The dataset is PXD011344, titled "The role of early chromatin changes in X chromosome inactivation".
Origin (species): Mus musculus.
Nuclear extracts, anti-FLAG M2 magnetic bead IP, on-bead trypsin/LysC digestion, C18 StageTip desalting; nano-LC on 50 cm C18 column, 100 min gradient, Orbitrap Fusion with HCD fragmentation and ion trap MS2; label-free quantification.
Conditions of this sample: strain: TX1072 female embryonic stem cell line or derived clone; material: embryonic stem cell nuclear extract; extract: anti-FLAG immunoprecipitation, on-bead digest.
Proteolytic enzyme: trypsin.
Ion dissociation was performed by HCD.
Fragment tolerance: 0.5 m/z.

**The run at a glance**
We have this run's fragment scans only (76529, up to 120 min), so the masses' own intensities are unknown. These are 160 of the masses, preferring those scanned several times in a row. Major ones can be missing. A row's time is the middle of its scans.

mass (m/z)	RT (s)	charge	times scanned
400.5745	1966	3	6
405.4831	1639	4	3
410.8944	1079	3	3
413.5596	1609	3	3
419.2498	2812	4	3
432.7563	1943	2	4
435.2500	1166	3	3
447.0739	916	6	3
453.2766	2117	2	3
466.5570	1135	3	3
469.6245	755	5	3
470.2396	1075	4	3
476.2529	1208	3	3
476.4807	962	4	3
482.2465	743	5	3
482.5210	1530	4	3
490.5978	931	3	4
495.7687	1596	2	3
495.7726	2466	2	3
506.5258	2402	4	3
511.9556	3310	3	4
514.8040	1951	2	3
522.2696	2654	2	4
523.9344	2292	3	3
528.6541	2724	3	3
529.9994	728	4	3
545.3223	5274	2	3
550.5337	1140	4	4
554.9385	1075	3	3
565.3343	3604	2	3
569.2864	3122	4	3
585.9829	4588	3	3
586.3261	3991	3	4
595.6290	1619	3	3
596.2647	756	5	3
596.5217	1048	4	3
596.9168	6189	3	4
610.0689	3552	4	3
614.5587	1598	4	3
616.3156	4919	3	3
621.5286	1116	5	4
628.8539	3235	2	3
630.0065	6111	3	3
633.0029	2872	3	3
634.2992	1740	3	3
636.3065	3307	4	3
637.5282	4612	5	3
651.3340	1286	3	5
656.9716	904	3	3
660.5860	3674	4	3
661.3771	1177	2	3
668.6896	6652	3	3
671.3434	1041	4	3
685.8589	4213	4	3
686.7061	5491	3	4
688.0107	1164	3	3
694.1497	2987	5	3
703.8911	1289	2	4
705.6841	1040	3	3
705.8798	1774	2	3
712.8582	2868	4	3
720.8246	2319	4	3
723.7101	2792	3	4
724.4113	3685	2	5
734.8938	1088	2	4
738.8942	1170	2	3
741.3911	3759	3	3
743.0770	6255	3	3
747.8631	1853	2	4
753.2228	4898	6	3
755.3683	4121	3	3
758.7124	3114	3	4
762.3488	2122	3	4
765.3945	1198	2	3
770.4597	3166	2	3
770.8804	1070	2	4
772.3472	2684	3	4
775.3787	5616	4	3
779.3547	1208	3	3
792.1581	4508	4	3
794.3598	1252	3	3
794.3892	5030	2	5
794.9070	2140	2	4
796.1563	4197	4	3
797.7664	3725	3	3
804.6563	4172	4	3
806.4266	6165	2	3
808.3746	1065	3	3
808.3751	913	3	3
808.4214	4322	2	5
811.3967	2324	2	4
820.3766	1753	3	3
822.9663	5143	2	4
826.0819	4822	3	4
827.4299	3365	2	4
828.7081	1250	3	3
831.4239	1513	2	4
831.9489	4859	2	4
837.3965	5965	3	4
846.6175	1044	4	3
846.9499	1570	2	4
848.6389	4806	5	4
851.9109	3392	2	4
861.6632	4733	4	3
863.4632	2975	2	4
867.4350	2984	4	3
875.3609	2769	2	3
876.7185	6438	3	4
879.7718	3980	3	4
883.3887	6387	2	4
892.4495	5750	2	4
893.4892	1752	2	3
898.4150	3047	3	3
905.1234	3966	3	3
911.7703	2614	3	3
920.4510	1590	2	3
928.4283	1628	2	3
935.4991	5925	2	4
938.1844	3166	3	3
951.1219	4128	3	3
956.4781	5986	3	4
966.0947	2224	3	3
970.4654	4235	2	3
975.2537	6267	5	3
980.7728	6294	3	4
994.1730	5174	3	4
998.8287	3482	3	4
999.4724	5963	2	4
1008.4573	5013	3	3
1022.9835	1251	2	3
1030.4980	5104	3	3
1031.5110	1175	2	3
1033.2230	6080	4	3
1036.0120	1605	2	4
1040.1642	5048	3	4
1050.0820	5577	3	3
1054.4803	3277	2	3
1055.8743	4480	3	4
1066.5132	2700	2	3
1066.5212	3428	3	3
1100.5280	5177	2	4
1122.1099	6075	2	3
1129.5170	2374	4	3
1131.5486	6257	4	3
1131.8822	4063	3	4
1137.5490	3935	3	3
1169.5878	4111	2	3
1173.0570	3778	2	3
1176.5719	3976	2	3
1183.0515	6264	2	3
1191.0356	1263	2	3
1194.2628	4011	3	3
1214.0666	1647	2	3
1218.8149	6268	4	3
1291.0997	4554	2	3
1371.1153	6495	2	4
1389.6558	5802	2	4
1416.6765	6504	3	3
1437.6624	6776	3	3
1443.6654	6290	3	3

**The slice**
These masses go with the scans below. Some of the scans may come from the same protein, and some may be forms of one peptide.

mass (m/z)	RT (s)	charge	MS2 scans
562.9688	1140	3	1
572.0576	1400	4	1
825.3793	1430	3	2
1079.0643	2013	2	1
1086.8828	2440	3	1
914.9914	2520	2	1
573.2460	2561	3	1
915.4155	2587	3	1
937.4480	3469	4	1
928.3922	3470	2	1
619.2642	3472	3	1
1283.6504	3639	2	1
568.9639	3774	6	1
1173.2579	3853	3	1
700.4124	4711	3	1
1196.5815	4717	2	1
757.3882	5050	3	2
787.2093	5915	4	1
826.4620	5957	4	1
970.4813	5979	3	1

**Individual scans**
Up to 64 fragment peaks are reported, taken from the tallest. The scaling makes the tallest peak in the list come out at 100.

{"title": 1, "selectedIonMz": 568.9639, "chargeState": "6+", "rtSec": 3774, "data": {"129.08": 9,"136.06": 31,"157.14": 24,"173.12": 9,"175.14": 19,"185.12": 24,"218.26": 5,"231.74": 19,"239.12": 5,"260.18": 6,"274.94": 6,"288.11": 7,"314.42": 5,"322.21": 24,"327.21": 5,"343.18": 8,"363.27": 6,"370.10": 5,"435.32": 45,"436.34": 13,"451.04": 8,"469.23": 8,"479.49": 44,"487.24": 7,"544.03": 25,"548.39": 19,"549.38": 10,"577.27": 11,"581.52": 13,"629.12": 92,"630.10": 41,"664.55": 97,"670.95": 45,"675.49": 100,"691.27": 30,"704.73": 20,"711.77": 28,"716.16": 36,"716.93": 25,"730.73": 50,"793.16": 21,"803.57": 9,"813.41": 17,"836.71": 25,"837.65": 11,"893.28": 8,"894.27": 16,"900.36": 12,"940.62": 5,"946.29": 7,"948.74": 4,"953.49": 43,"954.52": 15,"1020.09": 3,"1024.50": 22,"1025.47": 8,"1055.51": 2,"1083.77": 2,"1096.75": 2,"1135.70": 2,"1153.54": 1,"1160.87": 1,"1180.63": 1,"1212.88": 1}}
Matched peaks: 175.14 [y1], 322.21 [y2], 435.32 [y3], 218.26 [y3++], 548.39 [y4], 274.94 [y4++], 544.03 [y8++], 946.29 [y15++], 1024.50 [y16++], 129.08 [b2++], 343.18 [b3], 157.14 [y1-H2O], 239.12 [b2-NH3], 136.06 [imm Y], 436.34 [y3 isotope]
Top hit: VRSFGTEDRPTDRPIPPRDEVFEYIIFR with an M+1 precursor
How sure: 0.90
From: Protein LSM14 homolog A (Lsm14a, Q8K2F8)

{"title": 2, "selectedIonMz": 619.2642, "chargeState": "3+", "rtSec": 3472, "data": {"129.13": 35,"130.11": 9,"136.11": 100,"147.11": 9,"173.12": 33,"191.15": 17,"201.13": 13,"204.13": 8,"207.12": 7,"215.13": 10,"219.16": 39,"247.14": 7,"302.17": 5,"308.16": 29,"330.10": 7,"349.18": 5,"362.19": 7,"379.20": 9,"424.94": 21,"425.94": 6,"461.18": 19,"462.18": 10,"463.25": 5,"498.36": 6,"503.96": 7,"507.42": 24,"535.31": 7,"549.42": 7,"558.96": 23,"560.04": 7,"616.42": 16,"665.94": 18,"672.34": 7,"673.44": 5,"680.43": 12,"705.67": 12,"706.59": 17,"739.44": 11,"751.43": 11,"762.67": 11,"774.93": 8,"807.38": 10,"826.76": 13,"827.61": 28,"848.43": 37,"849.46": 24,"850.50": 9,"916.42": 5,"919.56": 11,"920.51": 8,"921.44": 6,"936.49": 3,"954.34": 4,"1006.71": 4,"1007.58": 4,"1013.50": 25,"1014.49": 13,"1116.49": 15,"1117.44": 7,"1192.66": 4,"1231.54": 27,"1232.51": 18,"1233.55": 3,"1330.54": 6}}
Matched peaks: 147.11 [y1], 349.18 [y3], 535.31 [y4], 672.34 [y5], 916.42 [y7], 1013.50 [y8], 507.42 [y8++], 1116.49 [y9], 558.96 [y9++], 1231.54 [y10], 616.42 [y10++], 1330.54 [y11], 665.94 [y11++], 739.44 [y12++], 774.93 [y13++], 308.16 [b3], 379.20 [b4], 129.13 [y1-H2O], 136.11 [imm Y], 1014.49 [y8 isotope], 1117.44 [y9 isotope], 1232.51 [y10 isotope]
Top hit: SGYAFVDCPDEHWAMK
How sure: 0.99
From: Insulin-like growth factor 2 mRNA-binding protein 1 (Igf2bp1, O88477)

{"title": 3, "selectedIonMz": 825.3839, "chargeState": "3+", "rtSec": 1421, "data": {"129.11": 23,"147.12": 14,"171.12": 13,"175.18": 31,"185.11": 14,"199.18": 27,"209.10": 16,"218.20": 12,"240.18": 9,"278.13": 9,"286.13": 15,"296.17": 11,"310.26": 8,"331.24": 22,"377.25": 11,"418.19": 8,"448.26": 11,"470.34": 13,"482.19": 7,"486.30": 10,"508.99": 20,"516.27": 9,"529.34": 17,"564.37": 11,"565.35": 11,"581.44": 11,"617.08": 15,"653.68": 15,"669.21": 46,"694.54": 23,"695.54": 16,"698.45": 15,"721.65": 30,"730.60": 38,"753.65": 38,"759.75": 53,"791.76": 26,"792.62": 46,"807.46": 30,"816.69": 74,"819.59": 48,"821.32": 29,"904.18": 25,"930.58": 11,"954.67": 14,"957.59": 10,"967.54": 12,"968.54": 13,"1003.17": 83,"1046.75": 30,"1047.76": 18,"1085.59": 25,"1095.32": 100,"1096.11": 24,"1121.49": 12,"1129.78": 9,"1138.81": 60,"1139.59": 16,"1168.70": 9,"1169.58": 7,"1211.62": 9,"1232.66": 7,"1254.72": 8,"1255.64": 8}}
Matched peaks: 175.18 [y1], 581.44 [y11++], 721.65 [y14++], 904.18 [y18++], 954.67 [y19++], 1003.17 [y20++], 669.21 [y20+++], 1046.75 [y21++], 1095.32 [y22++], 730.60 [y22+++], 1138.81 [y23++], 759.75 [y23+++], 199.18 [b2], 286.13 [b3], 470.34 [b5], 565.35 [b12++], 807.46 [b17++], 171.12 [a2], 819.59 [prec-H2O+++]
Top hit: TPSPSPTCSSSPSPSGRPGPFSSNR
How sure: 0.99
From: Serine/threonine-protein kinase ULK1 (Ulk1, O70405)

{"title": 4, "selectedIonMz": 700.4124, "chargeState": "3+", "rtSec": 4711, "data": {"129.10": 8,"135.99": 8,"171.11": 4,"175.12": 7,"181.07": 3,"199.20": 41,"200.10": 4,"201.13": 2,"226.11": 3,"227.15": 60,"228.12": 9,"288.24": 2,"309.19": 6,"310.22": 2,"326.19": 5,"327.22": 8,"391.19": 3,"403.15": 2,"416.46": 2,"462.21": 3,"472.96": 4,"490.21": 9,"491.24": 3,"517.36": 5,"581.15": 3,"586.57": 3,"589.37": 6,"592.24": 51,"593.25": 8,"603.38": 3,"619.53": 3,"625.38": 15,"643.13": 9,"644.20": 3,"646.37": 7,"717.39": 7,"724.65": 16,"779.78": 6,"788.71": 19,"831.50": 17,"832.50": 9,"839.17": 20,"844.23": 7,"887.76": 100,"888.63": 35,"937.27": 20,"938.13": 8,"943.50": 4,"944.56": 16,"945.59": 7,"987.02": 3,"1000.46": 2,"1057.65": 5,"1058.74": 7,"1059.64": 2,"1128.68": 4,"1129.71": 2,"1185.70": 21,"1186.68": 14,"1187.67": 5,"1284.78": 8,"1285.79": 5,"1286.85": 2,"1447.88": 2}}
Matched peaks: 175.12 [y1], 288.24 [y2], 517.36 [y5], 646.37 [y6], 831.50 [y8], 944.56 [y9], 472.96 [y9++], 1057.65 [y10], 1128.68 [y11], 1185.70 [y12], 1284.78 [y13], 643.13 [y13++], 1447.88 [y14], 724.65 [y14++], 788.71 [y15++], 839.17 [y16++], 887.76 [y17++], 592.24 [y17+++], 937.27 [y18++], 625.38 [y18+++], 227.15 [b2], 326.19 [b3], 199.20 [a2], 135.99 [imm Y], 832.50 [y8 isotope], 945.59 [y9 isotope], 1129.71 [y11 isotope], 1186.68 [y12 isotope], 1285.79 [y13 isotope]
Top hit: LLVPTQYVGAIIGKEGATIR
How sure: 0.99
From: Insulin-like growth factor 2 mRNA-binding protein 1 (Igf2bp1, O88477)

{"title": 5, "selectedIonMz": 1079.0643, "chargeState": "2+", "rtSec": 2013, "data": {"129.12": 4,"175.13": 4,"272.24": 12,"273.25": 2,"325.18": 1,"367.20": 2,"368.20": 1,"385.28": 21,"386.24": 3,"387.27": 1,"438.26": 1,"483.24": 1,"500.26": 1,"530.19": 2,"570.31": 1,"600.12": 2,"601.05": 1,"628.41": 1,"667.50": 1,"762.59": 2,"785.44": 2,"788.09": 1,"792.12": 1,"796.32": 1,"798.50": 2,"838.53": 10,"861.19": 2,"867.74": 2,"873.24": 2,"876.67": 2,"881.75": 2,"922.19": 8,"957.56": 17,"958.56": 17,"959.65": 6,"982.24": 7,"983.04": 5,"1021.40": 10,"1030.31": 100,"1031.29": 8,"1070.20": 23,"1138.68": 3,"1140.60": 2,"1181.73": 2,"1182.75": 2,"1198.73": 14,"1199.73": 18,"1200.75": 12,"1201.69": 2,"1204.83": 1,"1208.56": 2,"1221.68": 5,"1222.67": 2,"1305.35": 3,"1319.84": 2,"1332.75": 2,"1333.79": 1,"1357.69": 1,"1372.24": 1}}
Matched peaks: 175.13 [y1], 385.28 [y3], 838.53 [y7], 922.19 [y16++], 1221.68 [b12-H3PO4], 1030.31 [prec-H3PO4++], 1070.20 [prec-H2O++], 386.24 [y3 isotope], 1222.67 [b12-H3PO4 isotope]
Top hit: SVKPQLAQGRSS[+79.9663]PQLDPLR
How sure: 0.70
Also possible: SVKPQLAQGRS[+79.9663]SPQLDPLR (0.10)
From: Protein LSM14 homolog A (Lsm14a, Q8K2F8), if the peptide is right

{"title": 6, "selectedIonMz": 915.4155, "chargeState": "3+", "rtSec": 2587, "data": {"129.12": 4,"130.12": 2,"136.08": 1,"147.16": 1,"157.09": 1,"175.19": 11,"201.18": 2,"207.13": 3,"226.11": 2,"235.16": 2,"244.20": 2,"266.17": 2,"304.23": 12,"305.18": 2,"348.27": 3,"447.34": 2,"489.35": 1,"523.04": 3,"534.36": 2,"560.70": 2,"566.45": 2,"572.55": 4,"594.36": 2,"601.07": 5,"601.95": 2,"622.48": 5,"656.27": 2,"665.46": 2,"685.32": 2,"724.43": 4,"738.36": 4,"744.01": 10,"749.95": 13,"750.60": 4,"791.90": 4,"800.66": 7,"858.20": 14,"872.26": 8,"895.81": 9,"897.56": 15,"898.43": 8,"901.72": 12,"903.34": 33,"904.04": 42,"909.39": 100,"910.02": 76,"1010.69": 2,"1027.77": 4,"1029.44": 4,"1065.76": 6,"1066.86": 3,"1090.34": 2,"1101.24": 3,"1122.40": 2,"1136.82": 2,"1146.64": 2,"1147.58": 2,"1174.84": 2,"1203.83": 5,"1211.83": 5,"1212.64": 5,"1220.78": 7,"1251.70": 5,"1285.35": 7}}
Matched peaks: 175.19 [y1], 304.23 [y2], 800.66 [y12++], 858.20 [y13++], 1010.69 [y16++], 749.95 [y18+++], 724.43 [b6], 1029.44 [b9], 1220.78 [b20++], 1285.35 [b21++], 207.13 [a2], 909.39 [prec-H2O+++]
Top hit: SFFDNISCDDNRERRPTWAEER with an M+1 precursor
How sure: 0.98
From: Protein LSM14 homolog A (Lsm14a, Q8K2F8)

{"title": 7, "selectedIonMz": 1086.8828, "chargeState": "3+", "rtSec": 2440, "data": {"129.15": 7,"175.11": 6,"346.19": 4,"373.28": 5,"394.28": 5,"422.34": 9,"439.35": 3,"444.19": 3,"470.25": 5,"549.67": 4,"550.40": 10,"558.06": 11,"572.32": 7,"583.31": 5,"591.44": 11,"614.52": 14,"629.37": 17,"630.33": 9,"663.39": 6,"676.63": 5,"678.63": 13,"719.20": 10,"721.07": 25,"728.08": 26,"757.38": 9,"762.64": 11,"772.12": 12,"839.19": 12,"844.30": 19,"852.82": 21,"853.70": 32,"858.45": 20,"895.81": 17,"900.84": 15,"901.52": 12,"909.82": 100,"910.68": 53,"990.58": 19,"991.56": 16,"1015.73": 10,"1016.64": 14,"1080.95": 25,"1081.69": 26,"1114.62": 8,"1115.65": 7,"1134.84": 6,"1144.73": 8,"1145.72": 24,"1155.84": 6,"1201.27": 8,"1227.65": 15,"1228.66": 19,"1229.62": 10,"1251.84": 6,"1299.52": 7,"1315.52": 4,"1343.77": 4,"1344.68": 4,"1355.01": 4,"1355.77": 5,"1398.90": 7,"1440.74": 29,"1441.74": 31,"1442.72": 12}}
Matched peaks: 175.11 [y1], 346.19 [y3], 572.32 [y5], 629.37 [y6], 757.38 [y7], 858.45 [y8], 1441.74 [y13], 1016.64 [y18++], 422.34 [b4], 550.40 [b5], 663.39 [b6], 1114.62 [b10], 558.06 [b10++], 1227.65 [b11], 614.52 [b11++], 1355.77 [b12], 678.63 [b12++], 728.08 [b13++], 852.82 [b15++], 909.82 [b16++], 1015.73 [b18++], 1144.73 [b20++], 1201.27 [b21++], 1251.84 [b22++], 762.64 [b14-H2O++], 394.28 [a4], 1080.95 [prec-H2O+++], 630.33 [y6 isotope], 1442.72 [y13 isotope]
Top hit: LNGHQLENHALKVSYIPDEQ[+0.9840]ITQGPENGR
How sure: 0.55
Also possible: LNGHQLENHALKVSYIPDEQITQGPENGR with an M+1 precursor (0.20)
From: Insulin-like growth factor 2 mRNA-binding protein 1 (Igf2bp1, O88477), if the peptide is right

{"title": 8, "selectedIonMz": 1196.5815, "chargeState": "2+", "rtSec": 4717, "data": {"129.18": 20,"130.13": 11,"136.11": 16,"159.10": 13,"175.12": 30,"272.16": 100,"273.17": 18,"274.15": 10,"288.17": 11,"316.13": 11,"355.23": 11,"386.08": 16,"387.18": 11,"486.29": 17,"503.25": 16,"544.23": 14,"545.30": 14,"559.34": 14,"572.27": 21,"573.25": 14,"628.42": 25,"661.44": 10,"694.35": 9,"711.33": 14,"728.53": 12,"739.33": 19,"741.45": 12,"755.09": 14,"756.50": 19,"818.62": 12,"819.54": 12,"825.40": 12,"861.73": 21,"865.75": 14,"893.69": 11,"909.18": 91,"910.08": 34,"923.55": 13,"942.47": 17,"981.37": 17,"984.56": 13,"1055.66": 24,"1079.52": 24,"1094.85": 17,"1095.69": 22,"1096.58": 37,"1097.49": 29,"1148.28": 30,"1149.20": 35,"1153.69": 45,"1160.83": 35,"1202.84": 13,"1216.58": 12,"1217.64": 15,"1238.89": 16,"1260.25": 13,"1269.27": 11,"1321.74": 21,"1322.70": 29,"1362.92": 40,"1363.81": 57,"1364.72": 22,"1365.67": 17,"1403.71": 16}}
Matched peaks: 175.12 [y1], 272.16 [y2], 628.42 [y5], 741.45 [y6], 1095.69 [y9], 1321.74 [y11], 661.44 [y11++], 756.50 [b7], 984.56 [b9], 739.33 [b7-NH3], 728.53 [a7], 825.40 [a8], 159.10 [imm W]
Top hit: LAPSSNWPMSPEPQEILQDPR
How sure: 0.99
From: Zinc finger and SCAN domain-containing protein 10 (Zscan10, Q3URR7)

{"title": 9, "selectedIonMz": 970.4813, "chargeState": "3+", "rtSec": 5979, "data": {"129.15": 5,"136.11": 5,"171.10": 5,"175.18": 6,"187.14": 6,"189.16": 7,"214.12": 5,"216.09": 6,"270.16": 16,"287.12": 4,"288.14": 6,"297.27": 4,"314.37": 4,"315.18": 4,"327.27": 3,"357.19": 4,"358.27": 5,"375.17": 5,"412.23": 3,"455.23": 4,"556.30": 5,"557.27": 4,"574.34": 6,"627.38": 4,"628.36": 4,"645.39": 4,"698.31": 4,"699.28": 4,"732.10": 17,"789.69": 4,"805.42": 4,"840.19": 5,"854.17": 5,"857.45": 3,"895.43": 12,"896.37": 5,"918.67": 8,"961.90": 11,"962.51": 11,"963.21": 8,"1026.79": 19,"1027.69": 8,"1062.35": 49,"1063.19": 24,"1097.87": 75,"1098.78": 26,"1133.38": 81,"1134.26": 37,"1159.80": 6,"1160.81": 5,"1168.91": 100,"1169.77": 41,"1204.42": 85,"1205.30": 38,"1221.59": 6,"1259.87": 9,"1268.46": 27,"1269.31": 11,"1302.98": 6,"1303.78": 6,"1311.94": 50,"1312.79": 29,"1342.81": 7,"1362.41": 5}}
Matched peaks: 175.18 [y1], 805.42 [y7], 961.90 [y16++], 1026.79 [y17++], 1062.35 [y18++], 1097.87 [y19++], 1133.38 [y20++], 1168.91 [y21++], 1204.42 [y22++], 1268.46 [y23++], 189.16 [b2], 375.17 [b4], 574.34 [b6], 645.39 [b7], 171.10 [b2-H2O], 357.19 [b4-H2O], 556.30 [b6-H2O], 627.38 [b7-H2O], 628.36 [b7-NH3], 698.31 [b8-H2O], 270.16 [b3-H2O or y2-H2O], 732.10 [y12++ or y19+++], 1311.94 [y24++ or b25++]
Top hit: TSVSQAAAAAESEEDFLRQLGVTEMLR
How sure: 0.99
From: Tubulin polyglutamylase complex subunit 1 (Tpgs1, Q99MS8)

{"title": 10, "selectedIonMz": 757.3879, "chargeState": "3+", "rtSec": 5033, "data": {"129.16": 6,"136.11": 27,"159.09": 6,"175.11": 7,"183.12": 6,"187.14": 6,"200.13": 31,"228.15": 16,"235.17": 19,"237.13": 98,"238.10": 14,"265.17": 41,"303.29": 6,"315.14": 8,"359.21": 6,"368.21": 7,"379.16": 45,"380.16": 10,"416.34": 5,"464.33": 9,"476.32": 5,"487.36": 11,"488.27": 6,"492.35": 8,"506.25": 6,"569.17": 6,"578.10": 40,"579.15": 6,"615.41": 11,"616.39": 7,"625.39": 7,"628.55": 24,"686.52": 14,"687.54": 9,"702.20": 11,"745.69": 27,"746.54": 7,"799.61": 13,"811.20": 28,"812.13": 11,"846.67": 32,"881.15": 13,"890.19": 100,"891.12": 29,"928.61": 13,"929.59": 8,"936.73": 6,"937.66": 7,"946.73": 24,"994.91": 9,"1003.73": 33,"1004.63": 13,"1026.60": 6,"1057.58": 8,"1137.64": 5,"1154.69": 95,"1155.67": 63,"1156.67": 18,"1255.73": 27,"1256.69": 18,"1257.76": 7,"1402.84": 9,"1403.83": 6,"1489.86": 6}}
Matched peaks: 303.29 [y2], 416.34 [y3], 487.36 [y4], 615.41 [y5], 686.52 [y6], 799.61 [y7], 928.61 [y8], 1057.58 [y9], 1154.69 [y10], 578.10 [y10++], 1255.73 [y11], 628.55 [y11++], 1402.84 [y12], 702.20 [y12++], 1489.86 [y13], 745.69 [y13++], 811.20 [y14++], 846.67 [y15++], 890.19 [y16++], 946.73 [y17++], 1003.73 [y18++], 265.17 [b2], 379.16 [b3], 492.35 [b4], 129.16 [y1-H2O], 1137.64 [y10-NH3], 881.15 [y16-H2O++], 937.66 [y17-H2O++], 237.13 [a2], 136.11 [imm Y], 380.16 [b3 isotope], 929.59 [y8 isotope], 1155.67 [y10 isotope], 1256.69 [y11 isotope], 1403.83 [y12 isotope]
Top hit: TYNISAMSFTPEELAQALRK
How sure: 0.99
From: L-threonine 3-dehydrogenase, mitochondrial (Tdh, Q8K3F7)

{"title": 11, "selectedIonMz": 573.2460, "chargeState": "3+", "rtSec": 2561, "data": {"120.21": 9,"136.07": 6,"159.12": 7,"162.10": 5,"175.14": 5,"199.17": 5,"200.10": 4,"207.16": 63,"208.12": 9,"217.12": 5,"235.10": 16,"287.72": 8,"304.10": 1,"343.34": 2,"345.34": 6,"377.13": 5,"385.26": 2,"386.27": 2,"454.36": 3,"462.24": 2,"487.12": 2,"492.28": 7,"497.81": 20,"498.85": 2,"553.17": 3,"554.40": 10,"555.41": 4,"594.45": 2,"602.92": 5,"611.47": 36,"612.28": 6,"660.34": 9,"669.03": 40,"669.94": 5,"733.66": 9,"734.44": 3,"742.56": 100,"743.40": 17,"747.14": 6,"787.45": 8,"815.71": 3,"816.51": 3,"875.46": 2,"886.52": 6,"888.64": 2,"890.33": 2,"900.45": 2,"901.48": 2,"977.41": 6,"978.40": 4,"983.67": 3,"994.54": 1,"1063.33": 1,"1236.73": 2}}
Matched peaks: 175.14 [y1], 304.10 [y2], 287.72 [y4++], 345.34 [y5++], 454.36 [y7++], 994.54 [y8], 497.81 [y8++], 554.40 [y9++], 611.47 [y10++], 669.03 [y11++], 742.56 [y12++], 235.10 [b2], 787.45 [y6-NH3], 890.33 [y7-NH3], 977.41 [y8-NH3], 217.12 [b2-H2O], 207.16 [a2], 733.66 [y12-H2O++ or y12-NH3++], 120.21 [imm F], 978.40 [y8-NH3 isotope]
Top hit: SFFDNISCDDNRER
How sure: 0.99
From: Protein LSM14 homolog A (Lsm14a, Q8K2F8)

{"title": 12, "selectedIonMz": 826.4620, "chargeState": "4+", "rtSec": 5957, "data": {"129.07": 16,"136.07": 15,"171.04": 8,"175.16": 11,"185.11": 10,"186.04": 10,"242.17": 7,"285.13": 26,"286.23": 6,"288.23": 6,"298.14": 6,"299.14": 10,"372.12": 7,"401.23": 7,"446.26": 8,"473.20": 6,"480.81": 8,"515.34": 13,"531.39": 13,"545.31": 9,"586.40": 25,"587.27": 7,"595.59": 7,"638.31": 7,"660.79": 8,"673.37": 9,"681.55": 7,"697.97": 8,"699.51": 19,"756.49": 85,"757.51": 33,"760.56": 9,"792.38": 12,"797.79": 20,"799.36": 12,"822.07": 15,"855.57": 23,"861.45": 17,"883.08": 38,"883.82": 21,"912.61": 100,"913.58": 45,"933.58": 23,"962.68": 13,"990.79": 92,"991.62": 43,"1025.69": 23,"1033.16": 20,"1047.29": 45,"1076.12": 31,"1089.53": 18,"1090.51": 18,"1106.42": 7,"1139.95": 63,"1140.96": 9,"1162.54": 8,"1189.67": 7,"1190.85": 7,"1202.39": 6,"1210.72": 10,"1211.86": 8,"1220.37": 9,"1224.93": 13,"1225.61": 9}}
Matched peaks: 175.16 [y1], 288.23 [y2], 401.23 [y3], 515.34 [y4], 586.40 [y5], 699.51 [y6], 756.49 [y7], 855.57 [y8], 912.61 [y9], 1025.69 [y10], 1210.72 [y12], 285.13 [b2], 372.12 [b3], 473.20 [b4], 673.37 [b6], 480.81 [b9++], 1089.53 [b10], 545.31 [b10++], 933.58 [b17++], 990.79 [b19++], 660.79 [b19+++], 1047.29 [b20++], 1139.95 [b22++], 1224.93 [b24++], 681.55 [y6-H2O], 861.45 [a8], 883.08 [y18++ or b16++], 822.07 [prec-H2O++++], 587.27 [y5 isotope], 757.51 [y7 isotope], 913.58 [y9 isotope], 1211.86 [y12 isotope]
Top hit: FHSTSISEAEPPRVLITGGLGQLGVGLANLLR
How sure: 0.99
From: L-threonine 3-dehydrogenase, mitochondrial (Tdh, Q8K3F7)

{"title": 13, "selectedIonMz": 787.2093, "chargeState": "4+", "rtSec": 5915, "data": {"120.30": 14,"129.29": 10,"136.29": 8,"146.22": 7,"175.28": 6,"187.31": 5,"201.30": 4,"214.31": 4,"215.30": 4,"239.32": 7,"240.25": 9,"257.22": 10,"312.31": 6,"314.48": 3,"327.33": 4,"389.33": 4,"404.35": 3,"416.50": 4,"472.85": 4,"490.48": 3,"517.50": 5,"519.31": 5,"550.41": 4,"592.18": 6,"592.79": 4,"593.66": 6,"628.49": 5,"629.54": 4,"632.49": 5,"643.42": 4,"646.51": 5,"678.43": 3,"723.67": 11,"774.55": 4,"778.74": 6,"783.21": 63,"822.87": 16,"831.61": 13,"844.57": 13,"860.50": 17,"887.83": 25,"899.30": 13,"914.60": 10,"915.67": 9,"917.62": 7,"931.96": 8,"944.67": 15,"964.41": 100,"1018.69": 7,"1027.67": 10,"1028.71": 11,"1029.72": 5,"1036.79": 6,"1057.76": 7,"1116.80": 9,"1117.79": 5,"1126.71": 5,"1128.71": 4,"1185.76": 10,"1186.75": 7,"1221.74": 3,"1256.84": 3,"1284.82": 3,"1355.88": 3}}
Relative to scan 4, the neutral mass is about 1046.59 Da heavier. The peaks in common include scan 4's y8, y9, y9++, y10, y11, y12, y13 and y17++.
Matched peaks: 175.28 [y1], 389.33 [y3], 517.50 [y5], 646.51 [y6], 774.55 [y7], 831.61 [y8], 416.50 [y8++], 944.67 [y9], 472.85 [y9++], 1057.76 [y10], 1128.71 [y11], 1185.76 [y12], 593.66 [y12++], 1284.82 [y13], 887.83 [y17++], 822.87 [y23+++], 860.50 [y24+++], 257.22 [b2], 129.29 [b2++], 239.32 [b2-H2O], 240.25 [b2-NH3], 550.41 [b5-H2O], 1256.84 [b11-NH3], 1355.88 [b12-NH3], 931.96 [b16++ or y26+++], 136.29 [imm Y]
Top hit: QQPVDIPLRLLVPTQYVGAIIGKEGATIR
How sure: 0.99
From: Insulin-like growth factor 2 mRNA-binding protein 1 (Igf2bp1, O88477)

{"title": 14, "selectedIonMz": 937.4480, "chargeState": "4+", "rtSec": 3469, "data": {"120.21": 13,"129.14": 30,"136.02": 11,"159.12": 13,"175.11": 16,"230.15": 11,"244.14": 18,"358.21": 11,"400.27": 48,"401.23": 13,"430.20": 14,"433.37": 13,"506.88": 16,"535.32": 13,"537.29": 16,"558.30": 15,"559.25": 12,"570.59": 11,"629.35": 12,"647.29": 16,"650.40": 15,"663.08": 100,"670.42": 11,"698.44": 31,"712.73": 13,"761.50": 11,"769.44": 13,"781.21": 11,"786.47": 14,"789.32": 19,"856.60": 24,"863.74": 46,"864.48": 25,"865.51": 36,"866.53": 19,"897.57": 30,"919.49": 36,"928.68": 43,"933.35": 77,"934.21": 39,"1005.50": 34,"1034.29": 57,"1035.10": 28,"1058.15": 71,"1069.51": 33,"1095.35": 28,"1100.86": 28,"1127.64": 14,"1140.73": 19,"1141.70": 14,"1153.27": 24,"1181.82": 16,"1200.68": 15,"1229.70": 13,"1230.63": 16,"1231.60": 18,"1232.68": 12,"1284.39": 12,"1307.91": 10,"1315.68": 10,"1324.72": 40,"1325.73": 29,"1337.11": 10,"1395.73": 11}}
Matched peaks: 175.11 [y1], 400.27 [y4], 537.29 [y5], 650.40 [y6], 865.51 [y9], 433.37 [y9++], 506.88 [y10++], 1069.51 [y11], 535.32 [y11++], 1140.73 [y12], 1324.72 [y14], 663.08 [y14++], 1395.73 [y15], 698.44 [y15++], 1005.50 [y30+++], 1034.29 [y31+++], 1058.15 [y32+++], 1100.86 [y33+++], 1153.27 [y35+++], 647.29 [b7], 430.20 [b5-H2O], 558.30 [b6-H2O], 629.35 [b7-H2O], 120.21 [imm F], 401.23 [y4 isotope], 866.53 [y9 isotope], 1141.70 [y12 isotope], 1325.73 [y14 isotope]
Top hit: AAFGTQASDSGSTDSLQEKPMEIAPSAGFGGTLHPGAR
How sure: 0.90
From: Serine/threonine-protein kinase ULK1 (Ulk1, O70405)

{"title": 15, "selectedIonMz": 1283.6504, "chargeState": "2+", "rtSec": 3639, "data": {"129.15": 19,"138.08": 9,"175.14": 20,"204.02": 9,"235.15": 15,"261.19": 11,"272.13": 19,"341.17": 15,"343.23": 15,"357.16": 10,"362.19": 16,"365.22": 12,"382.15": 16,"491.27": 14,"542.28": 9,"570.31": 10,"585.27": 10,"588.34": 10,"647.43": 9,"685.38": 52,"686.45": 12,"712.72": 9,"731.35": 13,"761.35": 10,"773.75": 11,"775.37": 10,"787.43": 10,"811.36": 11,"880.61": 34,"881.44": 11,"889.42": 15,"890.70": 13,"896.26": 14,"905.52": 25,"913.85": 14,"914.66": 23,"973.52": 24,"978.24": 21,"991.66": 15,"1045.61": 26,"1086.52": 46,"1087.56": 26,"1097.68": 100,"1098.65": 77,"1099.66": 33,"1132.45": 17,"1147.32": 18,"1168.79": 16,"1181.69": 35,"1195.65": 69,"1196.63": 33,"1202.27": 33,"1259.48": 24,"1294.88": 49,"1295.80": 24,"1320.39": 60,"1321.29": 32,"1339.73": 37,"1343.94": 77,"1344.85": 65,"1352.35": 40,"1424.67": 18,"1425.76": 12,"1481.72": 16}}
Matched peaks: 175.14 [y1], 491.27 [y4], 588.34 [y5], 685.38 [y6], 914.66 [y9], 1098.65 [y11], 1195.65 [y12], 1339.73 [y14], 991.66 [y20++], 585.27 [b8], 880.61 [b11], 570.31 [y5-H2O], 686.45 [y6 isotope], 881.44 [b11 isotope], 1099.66 [y11 isotope], 1196.63 [y12 isotope]
Top hit: GGGASSPAPVVFTVGSPPSGATPPQSTR
How sure: 0.90
From: Serine/threonine-protein kinase ULK1 (Ulk1, O70405)

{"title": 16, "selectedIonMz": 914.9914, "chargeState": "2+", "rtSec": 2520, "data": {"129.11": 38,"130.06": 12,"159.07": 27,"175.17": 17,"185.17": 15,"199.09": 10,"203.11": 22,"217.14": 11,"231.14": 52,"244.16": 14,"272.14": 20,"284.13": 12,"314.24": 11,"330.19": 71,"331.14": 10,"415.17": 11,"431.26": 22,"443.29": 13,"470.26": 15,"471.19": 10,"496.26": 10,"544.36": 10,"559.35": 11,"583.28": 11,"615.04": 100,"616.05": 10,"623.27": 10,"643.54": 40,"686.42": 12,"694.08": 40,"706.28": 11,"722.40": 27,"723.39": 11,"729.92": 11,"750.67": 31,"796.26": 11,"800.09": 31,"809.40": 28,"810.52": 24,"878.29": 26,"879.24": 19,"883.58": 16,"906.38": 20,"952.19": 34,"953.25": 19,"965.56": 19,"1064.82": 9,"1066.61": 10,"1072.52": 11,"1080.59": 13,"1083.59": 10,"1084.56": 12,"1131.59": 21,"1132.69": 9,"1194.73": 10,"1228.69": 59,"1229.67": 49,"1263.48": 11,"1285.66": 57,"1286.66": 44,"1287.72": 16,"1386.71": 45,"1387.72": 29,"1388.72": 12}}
Matched peaks: 175.17 [y1], 431.26 [y4], 559.35 [y5], 706.28 [y6], 1131.59 [y10], 1228.69 [y11], 615.04 [y11++], 1285.66 [y12], 643.54 [y12++], 1386.71 [y13], 694.08 [y13++], 750.67 [y14++], 800.09 [y15++], 231.14 [b2], 330.19 [b3], 443.29 [b4], 544.36 [b5], 583.28 [b6-H2O], 203.11 [a2], 1132.69 [y10 isotope], 1229.67 [y11 isotope], 1286.66 [y12 isotope], 1387.72 [y13 isotope]
Top hit: MVVITGPPEAQFKAQGR
How sure: 0.99
From: Insulin-like growth factor 2 mRNA-binding protein 1 (Igf2bp1, O88477)

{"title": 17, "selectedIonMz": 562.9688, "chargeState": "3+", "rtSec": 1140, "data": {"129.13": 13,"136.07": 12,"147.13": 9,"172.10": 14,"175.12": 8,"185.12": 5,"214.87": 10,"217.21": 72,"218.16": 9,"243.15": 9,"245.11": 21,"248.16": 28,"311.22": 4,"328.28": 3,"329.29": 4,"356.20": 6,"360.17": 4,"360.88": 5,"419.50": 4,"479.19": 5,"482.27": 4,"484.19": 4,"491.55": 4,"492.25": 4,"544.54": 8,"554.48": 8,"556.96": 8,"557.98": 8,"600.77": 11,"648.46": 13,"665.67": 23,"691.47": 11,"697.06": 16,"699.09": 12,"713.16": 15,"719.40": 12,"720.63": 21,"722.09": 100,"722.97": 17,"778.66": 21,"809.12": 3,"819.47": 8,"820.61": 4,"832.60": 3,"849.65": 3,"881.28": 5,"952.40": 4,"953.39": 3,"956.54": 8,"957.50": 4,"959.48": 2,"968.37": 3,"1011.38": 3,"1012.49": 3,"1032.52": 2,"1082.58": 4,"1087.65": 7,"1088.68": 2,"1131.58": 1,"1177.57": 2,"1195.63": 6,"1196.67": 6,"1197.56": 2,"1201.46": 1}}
Matched peaks: 147.13 [y1], 248.16 [y2], 691.47 [y6], 819.47 [y7], 956.54 [y8], 1087.65 [y9], 544.54 [y9++], 600.77 [y10++], 665.67 [y11++], 722.09 [y12++], 778.66 [y13++], 245.11 [b2], 1196.67 [b10], 720.63 [b12++], 129.13 [y1-H2O], 554.48 [b9-H2O++], 217.21 [a2], 820.61 [y7 isotope], 957.50 [y8 isotope], 1088.68 [y9 isotope], 1197.56 [b10 isotope]
Top hit: MILEIMHKEAKDTK
How sure: 0.99
From: Insulin-like growth factor 2 mRNA-binding protein 1 (Igf2bp1, O88477)

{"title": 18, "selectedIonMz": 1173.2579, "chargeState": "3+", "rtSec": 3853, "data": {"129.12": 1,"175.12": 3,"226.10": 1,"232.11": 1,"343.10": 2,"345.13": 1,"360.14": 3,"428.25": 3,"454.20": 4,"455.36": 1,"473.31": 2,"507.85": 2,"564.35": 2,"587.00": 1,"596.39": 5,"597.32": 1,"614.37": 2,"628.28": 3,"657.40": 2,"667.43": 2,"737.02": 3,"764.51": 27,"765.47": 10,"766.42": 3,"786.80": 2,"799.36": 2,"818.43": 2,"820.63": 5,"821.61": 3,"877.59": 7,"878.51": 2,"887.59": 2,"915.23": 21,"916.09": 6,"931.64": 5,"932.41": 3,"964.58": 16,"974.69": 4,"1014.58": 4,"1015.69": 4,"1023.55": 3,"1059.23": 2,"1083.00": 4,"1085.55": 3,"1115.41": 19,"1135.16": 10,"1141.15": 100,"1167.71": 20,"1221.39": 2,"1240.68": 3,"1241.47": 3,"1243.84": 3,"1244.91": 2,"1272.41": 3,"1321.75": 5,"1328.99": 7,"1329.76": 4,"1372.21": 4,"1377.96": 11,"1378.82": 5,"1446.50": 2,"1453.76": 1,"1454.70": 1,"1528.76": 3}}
Matched peaks: 428.25 [y4], 667.43 [y7], 764.51 [y8], 877.59 [y9], 1014.58 [y10], 1085.55 [y11], 737.02 [y15++], 786.80 [y16++], 964.58 [y27+++], 628.28 [b6], 1023.55 [b18++], 1377.96 [b25++], 1272.41 [b24-H3PO4++], 1328.99 [b25-H3PO4++], 1167.71 [prec-H2O+++], 765.47 [y8 isotope], 878.51 [y9 isotope]
Top hit: SSPQLDPLRKS[+79.9663]PTMEQAVQTASAHLPAPAPVGR
How sure: 0.60
Also possible: SS[+79.9663]PQLDPLRKSPTMEQAVQTASAHLPAPAPVGR (0.10); S[+79.9663]SPQLDPLRKSPTMEQAVQTASAHLPAPAPVGR (0.05)
From: Protein LSM14 homolog A (Lsm14a, Q8K2F8), if the peptide is right

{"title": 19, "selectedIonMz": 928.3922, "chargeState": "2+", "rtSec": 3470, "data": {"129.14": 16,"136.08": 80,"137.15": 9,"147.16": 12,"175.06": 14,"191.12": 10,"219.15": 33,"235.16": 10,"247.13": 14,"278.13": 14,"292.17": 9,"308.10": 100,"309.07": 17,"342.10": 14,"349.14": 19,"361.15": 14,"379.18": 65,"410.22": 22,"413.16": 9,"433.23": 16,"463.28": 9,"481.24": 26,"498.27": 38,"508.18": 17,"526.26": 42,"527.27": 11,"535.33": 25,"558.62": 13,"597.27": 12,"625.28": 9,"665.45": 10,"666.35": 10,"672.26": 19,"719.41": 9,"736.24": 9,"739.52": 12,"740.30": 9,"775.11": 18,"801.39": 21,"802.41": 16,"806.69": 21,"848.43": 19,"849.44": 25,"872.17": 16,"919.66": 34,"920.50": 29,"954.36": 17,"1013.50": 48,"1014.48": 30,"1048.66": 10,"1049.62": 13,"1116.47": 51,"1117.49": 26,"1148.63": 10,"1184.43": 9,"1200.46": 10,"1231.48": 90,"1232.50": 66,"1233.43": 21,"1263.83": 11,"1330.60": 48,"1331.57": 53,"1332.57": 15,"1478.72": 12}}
Same neutral mass as scan 2, in a different charge state and at about the same time. Shared peaks include scan 2's y4, y5, y8, y9, y10, y11, y12++ and y13++.
Matched peaks: 147.16 [y1], 278.13 [y2], 349.14 [y3], 535.33 [y4], 672.26 [y5], 801.39 [y6], 1013.50 [y8], 1116.47 [y9], 1231.48 [y10], 1330.60 [y11], 739.52 [y12++], 775.11 [y13++], 308.10 [b3], 379.18 [b4], 526.26 [b5], 625.28 [b6], 740.30 [b7], 1184.43 [b11], 129.14 [y1-H2O], 361.15 [b4-H2O], 508.18 [b5-H2O], 597.27 [a6], 498.27 [a5 or y8-H2O++], 919.66 [prec-H2O++], 136.08 [imm Y], 527.27 [b5 isotope], 1014.48 [y8 isotope], 1117.49 [y9 isotope], 1232.50 [y10 isotope]
Top hit: SGYAFVDCPDEHWAMK
How sure: 0.99
From: Insulin-like growth factor 2 mRNA-binding protein 1 (Igf2bp1, O88477)

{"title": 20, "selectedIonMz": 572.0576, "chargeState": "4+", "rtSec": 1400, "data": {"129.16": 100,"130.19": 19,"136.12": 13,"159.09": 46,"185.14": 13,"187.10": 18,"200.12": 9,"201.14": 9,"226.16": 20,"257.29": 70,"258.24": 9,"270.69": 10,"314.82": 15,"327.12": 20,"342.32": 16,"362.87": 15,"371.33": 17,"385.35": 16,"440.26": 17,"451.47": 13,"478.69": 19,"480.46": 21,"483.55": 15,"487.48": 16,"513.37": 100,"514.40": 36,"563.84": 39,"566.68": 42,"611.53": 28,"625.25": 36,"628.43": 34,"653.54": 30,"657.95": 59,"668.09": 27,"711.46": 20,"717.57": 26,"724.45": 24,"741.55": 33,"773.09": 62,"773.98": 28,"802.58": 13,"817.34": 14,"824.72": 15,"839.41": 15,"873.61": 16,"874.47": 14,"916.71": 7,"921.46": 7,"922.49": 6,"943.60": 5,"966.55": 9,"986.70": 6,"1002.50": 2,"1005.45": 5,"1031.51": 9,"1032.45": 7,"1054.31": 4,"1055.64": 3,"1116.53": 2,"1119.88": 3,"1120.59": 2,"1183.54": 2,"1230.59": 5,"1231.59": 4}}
Matched peaks: 513.37 [y4], 257.29 [y4++], 628.43 [y5], 314.82 [y5++], 741.55 [y6], 371.33 [y6++], 966.55 [y8], 717.57 [y12++], 478.69 [y12+++], 817.34 [y14++], 873.61 [y15++], 657.95 [y17+++], 187.10 [b2], 270.69 [b5++], 653.54 [b6], 362.87 [b7++], 773.09 [b14++], 129.16 [y1-H2O], 1116.53 [y9-NH3], 824.72 [y15-H3PO4++], 159.09 [a2], 514.40 [y4 isotope]
Top hit: SVKPQLAQGRSS[+79.9663]PQLDPLRK
How sure: 0.80
Also possible: SVKPQLAQGRS[+79.9663]SPQLDPLRK (0.20)
From: Protein LSM14 homolog A (Lsm14a, Q8K2F8)

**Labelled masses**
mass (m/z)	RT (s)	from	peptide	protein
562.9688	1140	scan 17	MILEIMHKEAKDTK	Igf2bp1
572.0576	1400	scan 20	SVKPQLAQGRSS[+79.9663]PQLDPLRK (site uncertain)	Lsm14a
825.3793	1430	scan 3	TPSPSPTCSSSPSPSGRPGPFSSNR	Ulk1
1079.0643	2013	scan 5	SVKPQLAQGRSS[+79.9663]PQLDPLR (uncertain)	Lsm14a, if the peptide is right
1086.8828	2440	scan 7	LNGHQLENHALKVSYIPDEQ[+0.9840]ITQGPENGR (uncertain)	Igf2bp1, if the peptide is right
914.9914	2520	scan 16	MVVITGPPEAQFKAQGR	Igf2bp1
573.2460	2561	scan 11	SFFDNISCDDNRER	Lsm14a
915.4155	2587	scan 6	SFFDNISCDDNRERRPTWAEER with an M+1 precursor	Lsm14a
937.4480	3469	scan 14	AAFGTQASDSGSTDSLQEKPMEIAPSAGFGGTLHPGAR	Ulk1
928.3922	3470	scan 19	SGYAFVDCPDEHWAMK	Igf2bp1
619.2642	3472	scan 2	SGYAFVDCPDEHWAMK	Igf2bp1
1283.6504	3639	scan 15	GGGASSPAPVVFTVGSPPSGATPPQSTR	Ulk1
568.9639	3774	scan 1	VRSFGTEDRPTDRPIPPRDEVFEYIIFR with an M+1 precursor	Lsm14a
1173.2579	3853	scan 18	SSPQLDPLRKS[+79.9663]PTMEQAVQTASAHLPAPAPVGR (uncertain)	Lsm14a, if the peptide is right
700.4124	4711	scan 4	LLVPTQYVGAIIGKEGATIR	Igf2bp1
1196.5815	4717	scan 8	LAPSSNWPMSPEPQEILQDPR	Zscan10
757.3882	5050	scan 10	TYNISAMSFTPEELAQALRK	Tdh
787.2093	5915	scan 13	QQPVDIPLRLLVPTQYVGAIIGKEGATIR	Igf2bp1
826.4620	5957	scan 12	FHSTSISEAEPPRVLITGGLGQLGVGLANLLR	Tdh
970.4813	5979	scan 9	TSVSQAAAAAESEEDFLRQLGVTEMLR	Tpgs1

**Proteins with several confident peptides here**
- Scans 1, 6, 11 and 20: 4 peptides of Protein LSM14 homolog A (Lsm14a, Q8K2F8). These scans cover residues 41-68, 172-191 and 367-388 of its 462 residues. Scans 5 and 18 may belong here too.
- Scans 2, 4, 13, 16, 17 and 19: 5 peptides of Insulin-like growth factor 2 mRNA-binding protein 1 (Igf2bp1, O88477). These scans cover residues 37-52, 191-219, 259-272 and 453-469 of its 577 residues. Scan 7 may belong here too.
- Scans 3, 14 and 15: 3 peptides of Serine/threonine-protein kinase ULK1 (Ulk1, O70405). These scans cover residues 401-425 and 704-769 of its 1051 residues.
- Scans 10 and 12: 2 peptides of L-threonine 3-dehydrogenase, mitochondrial (Tdh, Q8K3F7). These scans cover residues 45-76 and 290-309 of its 373 residues.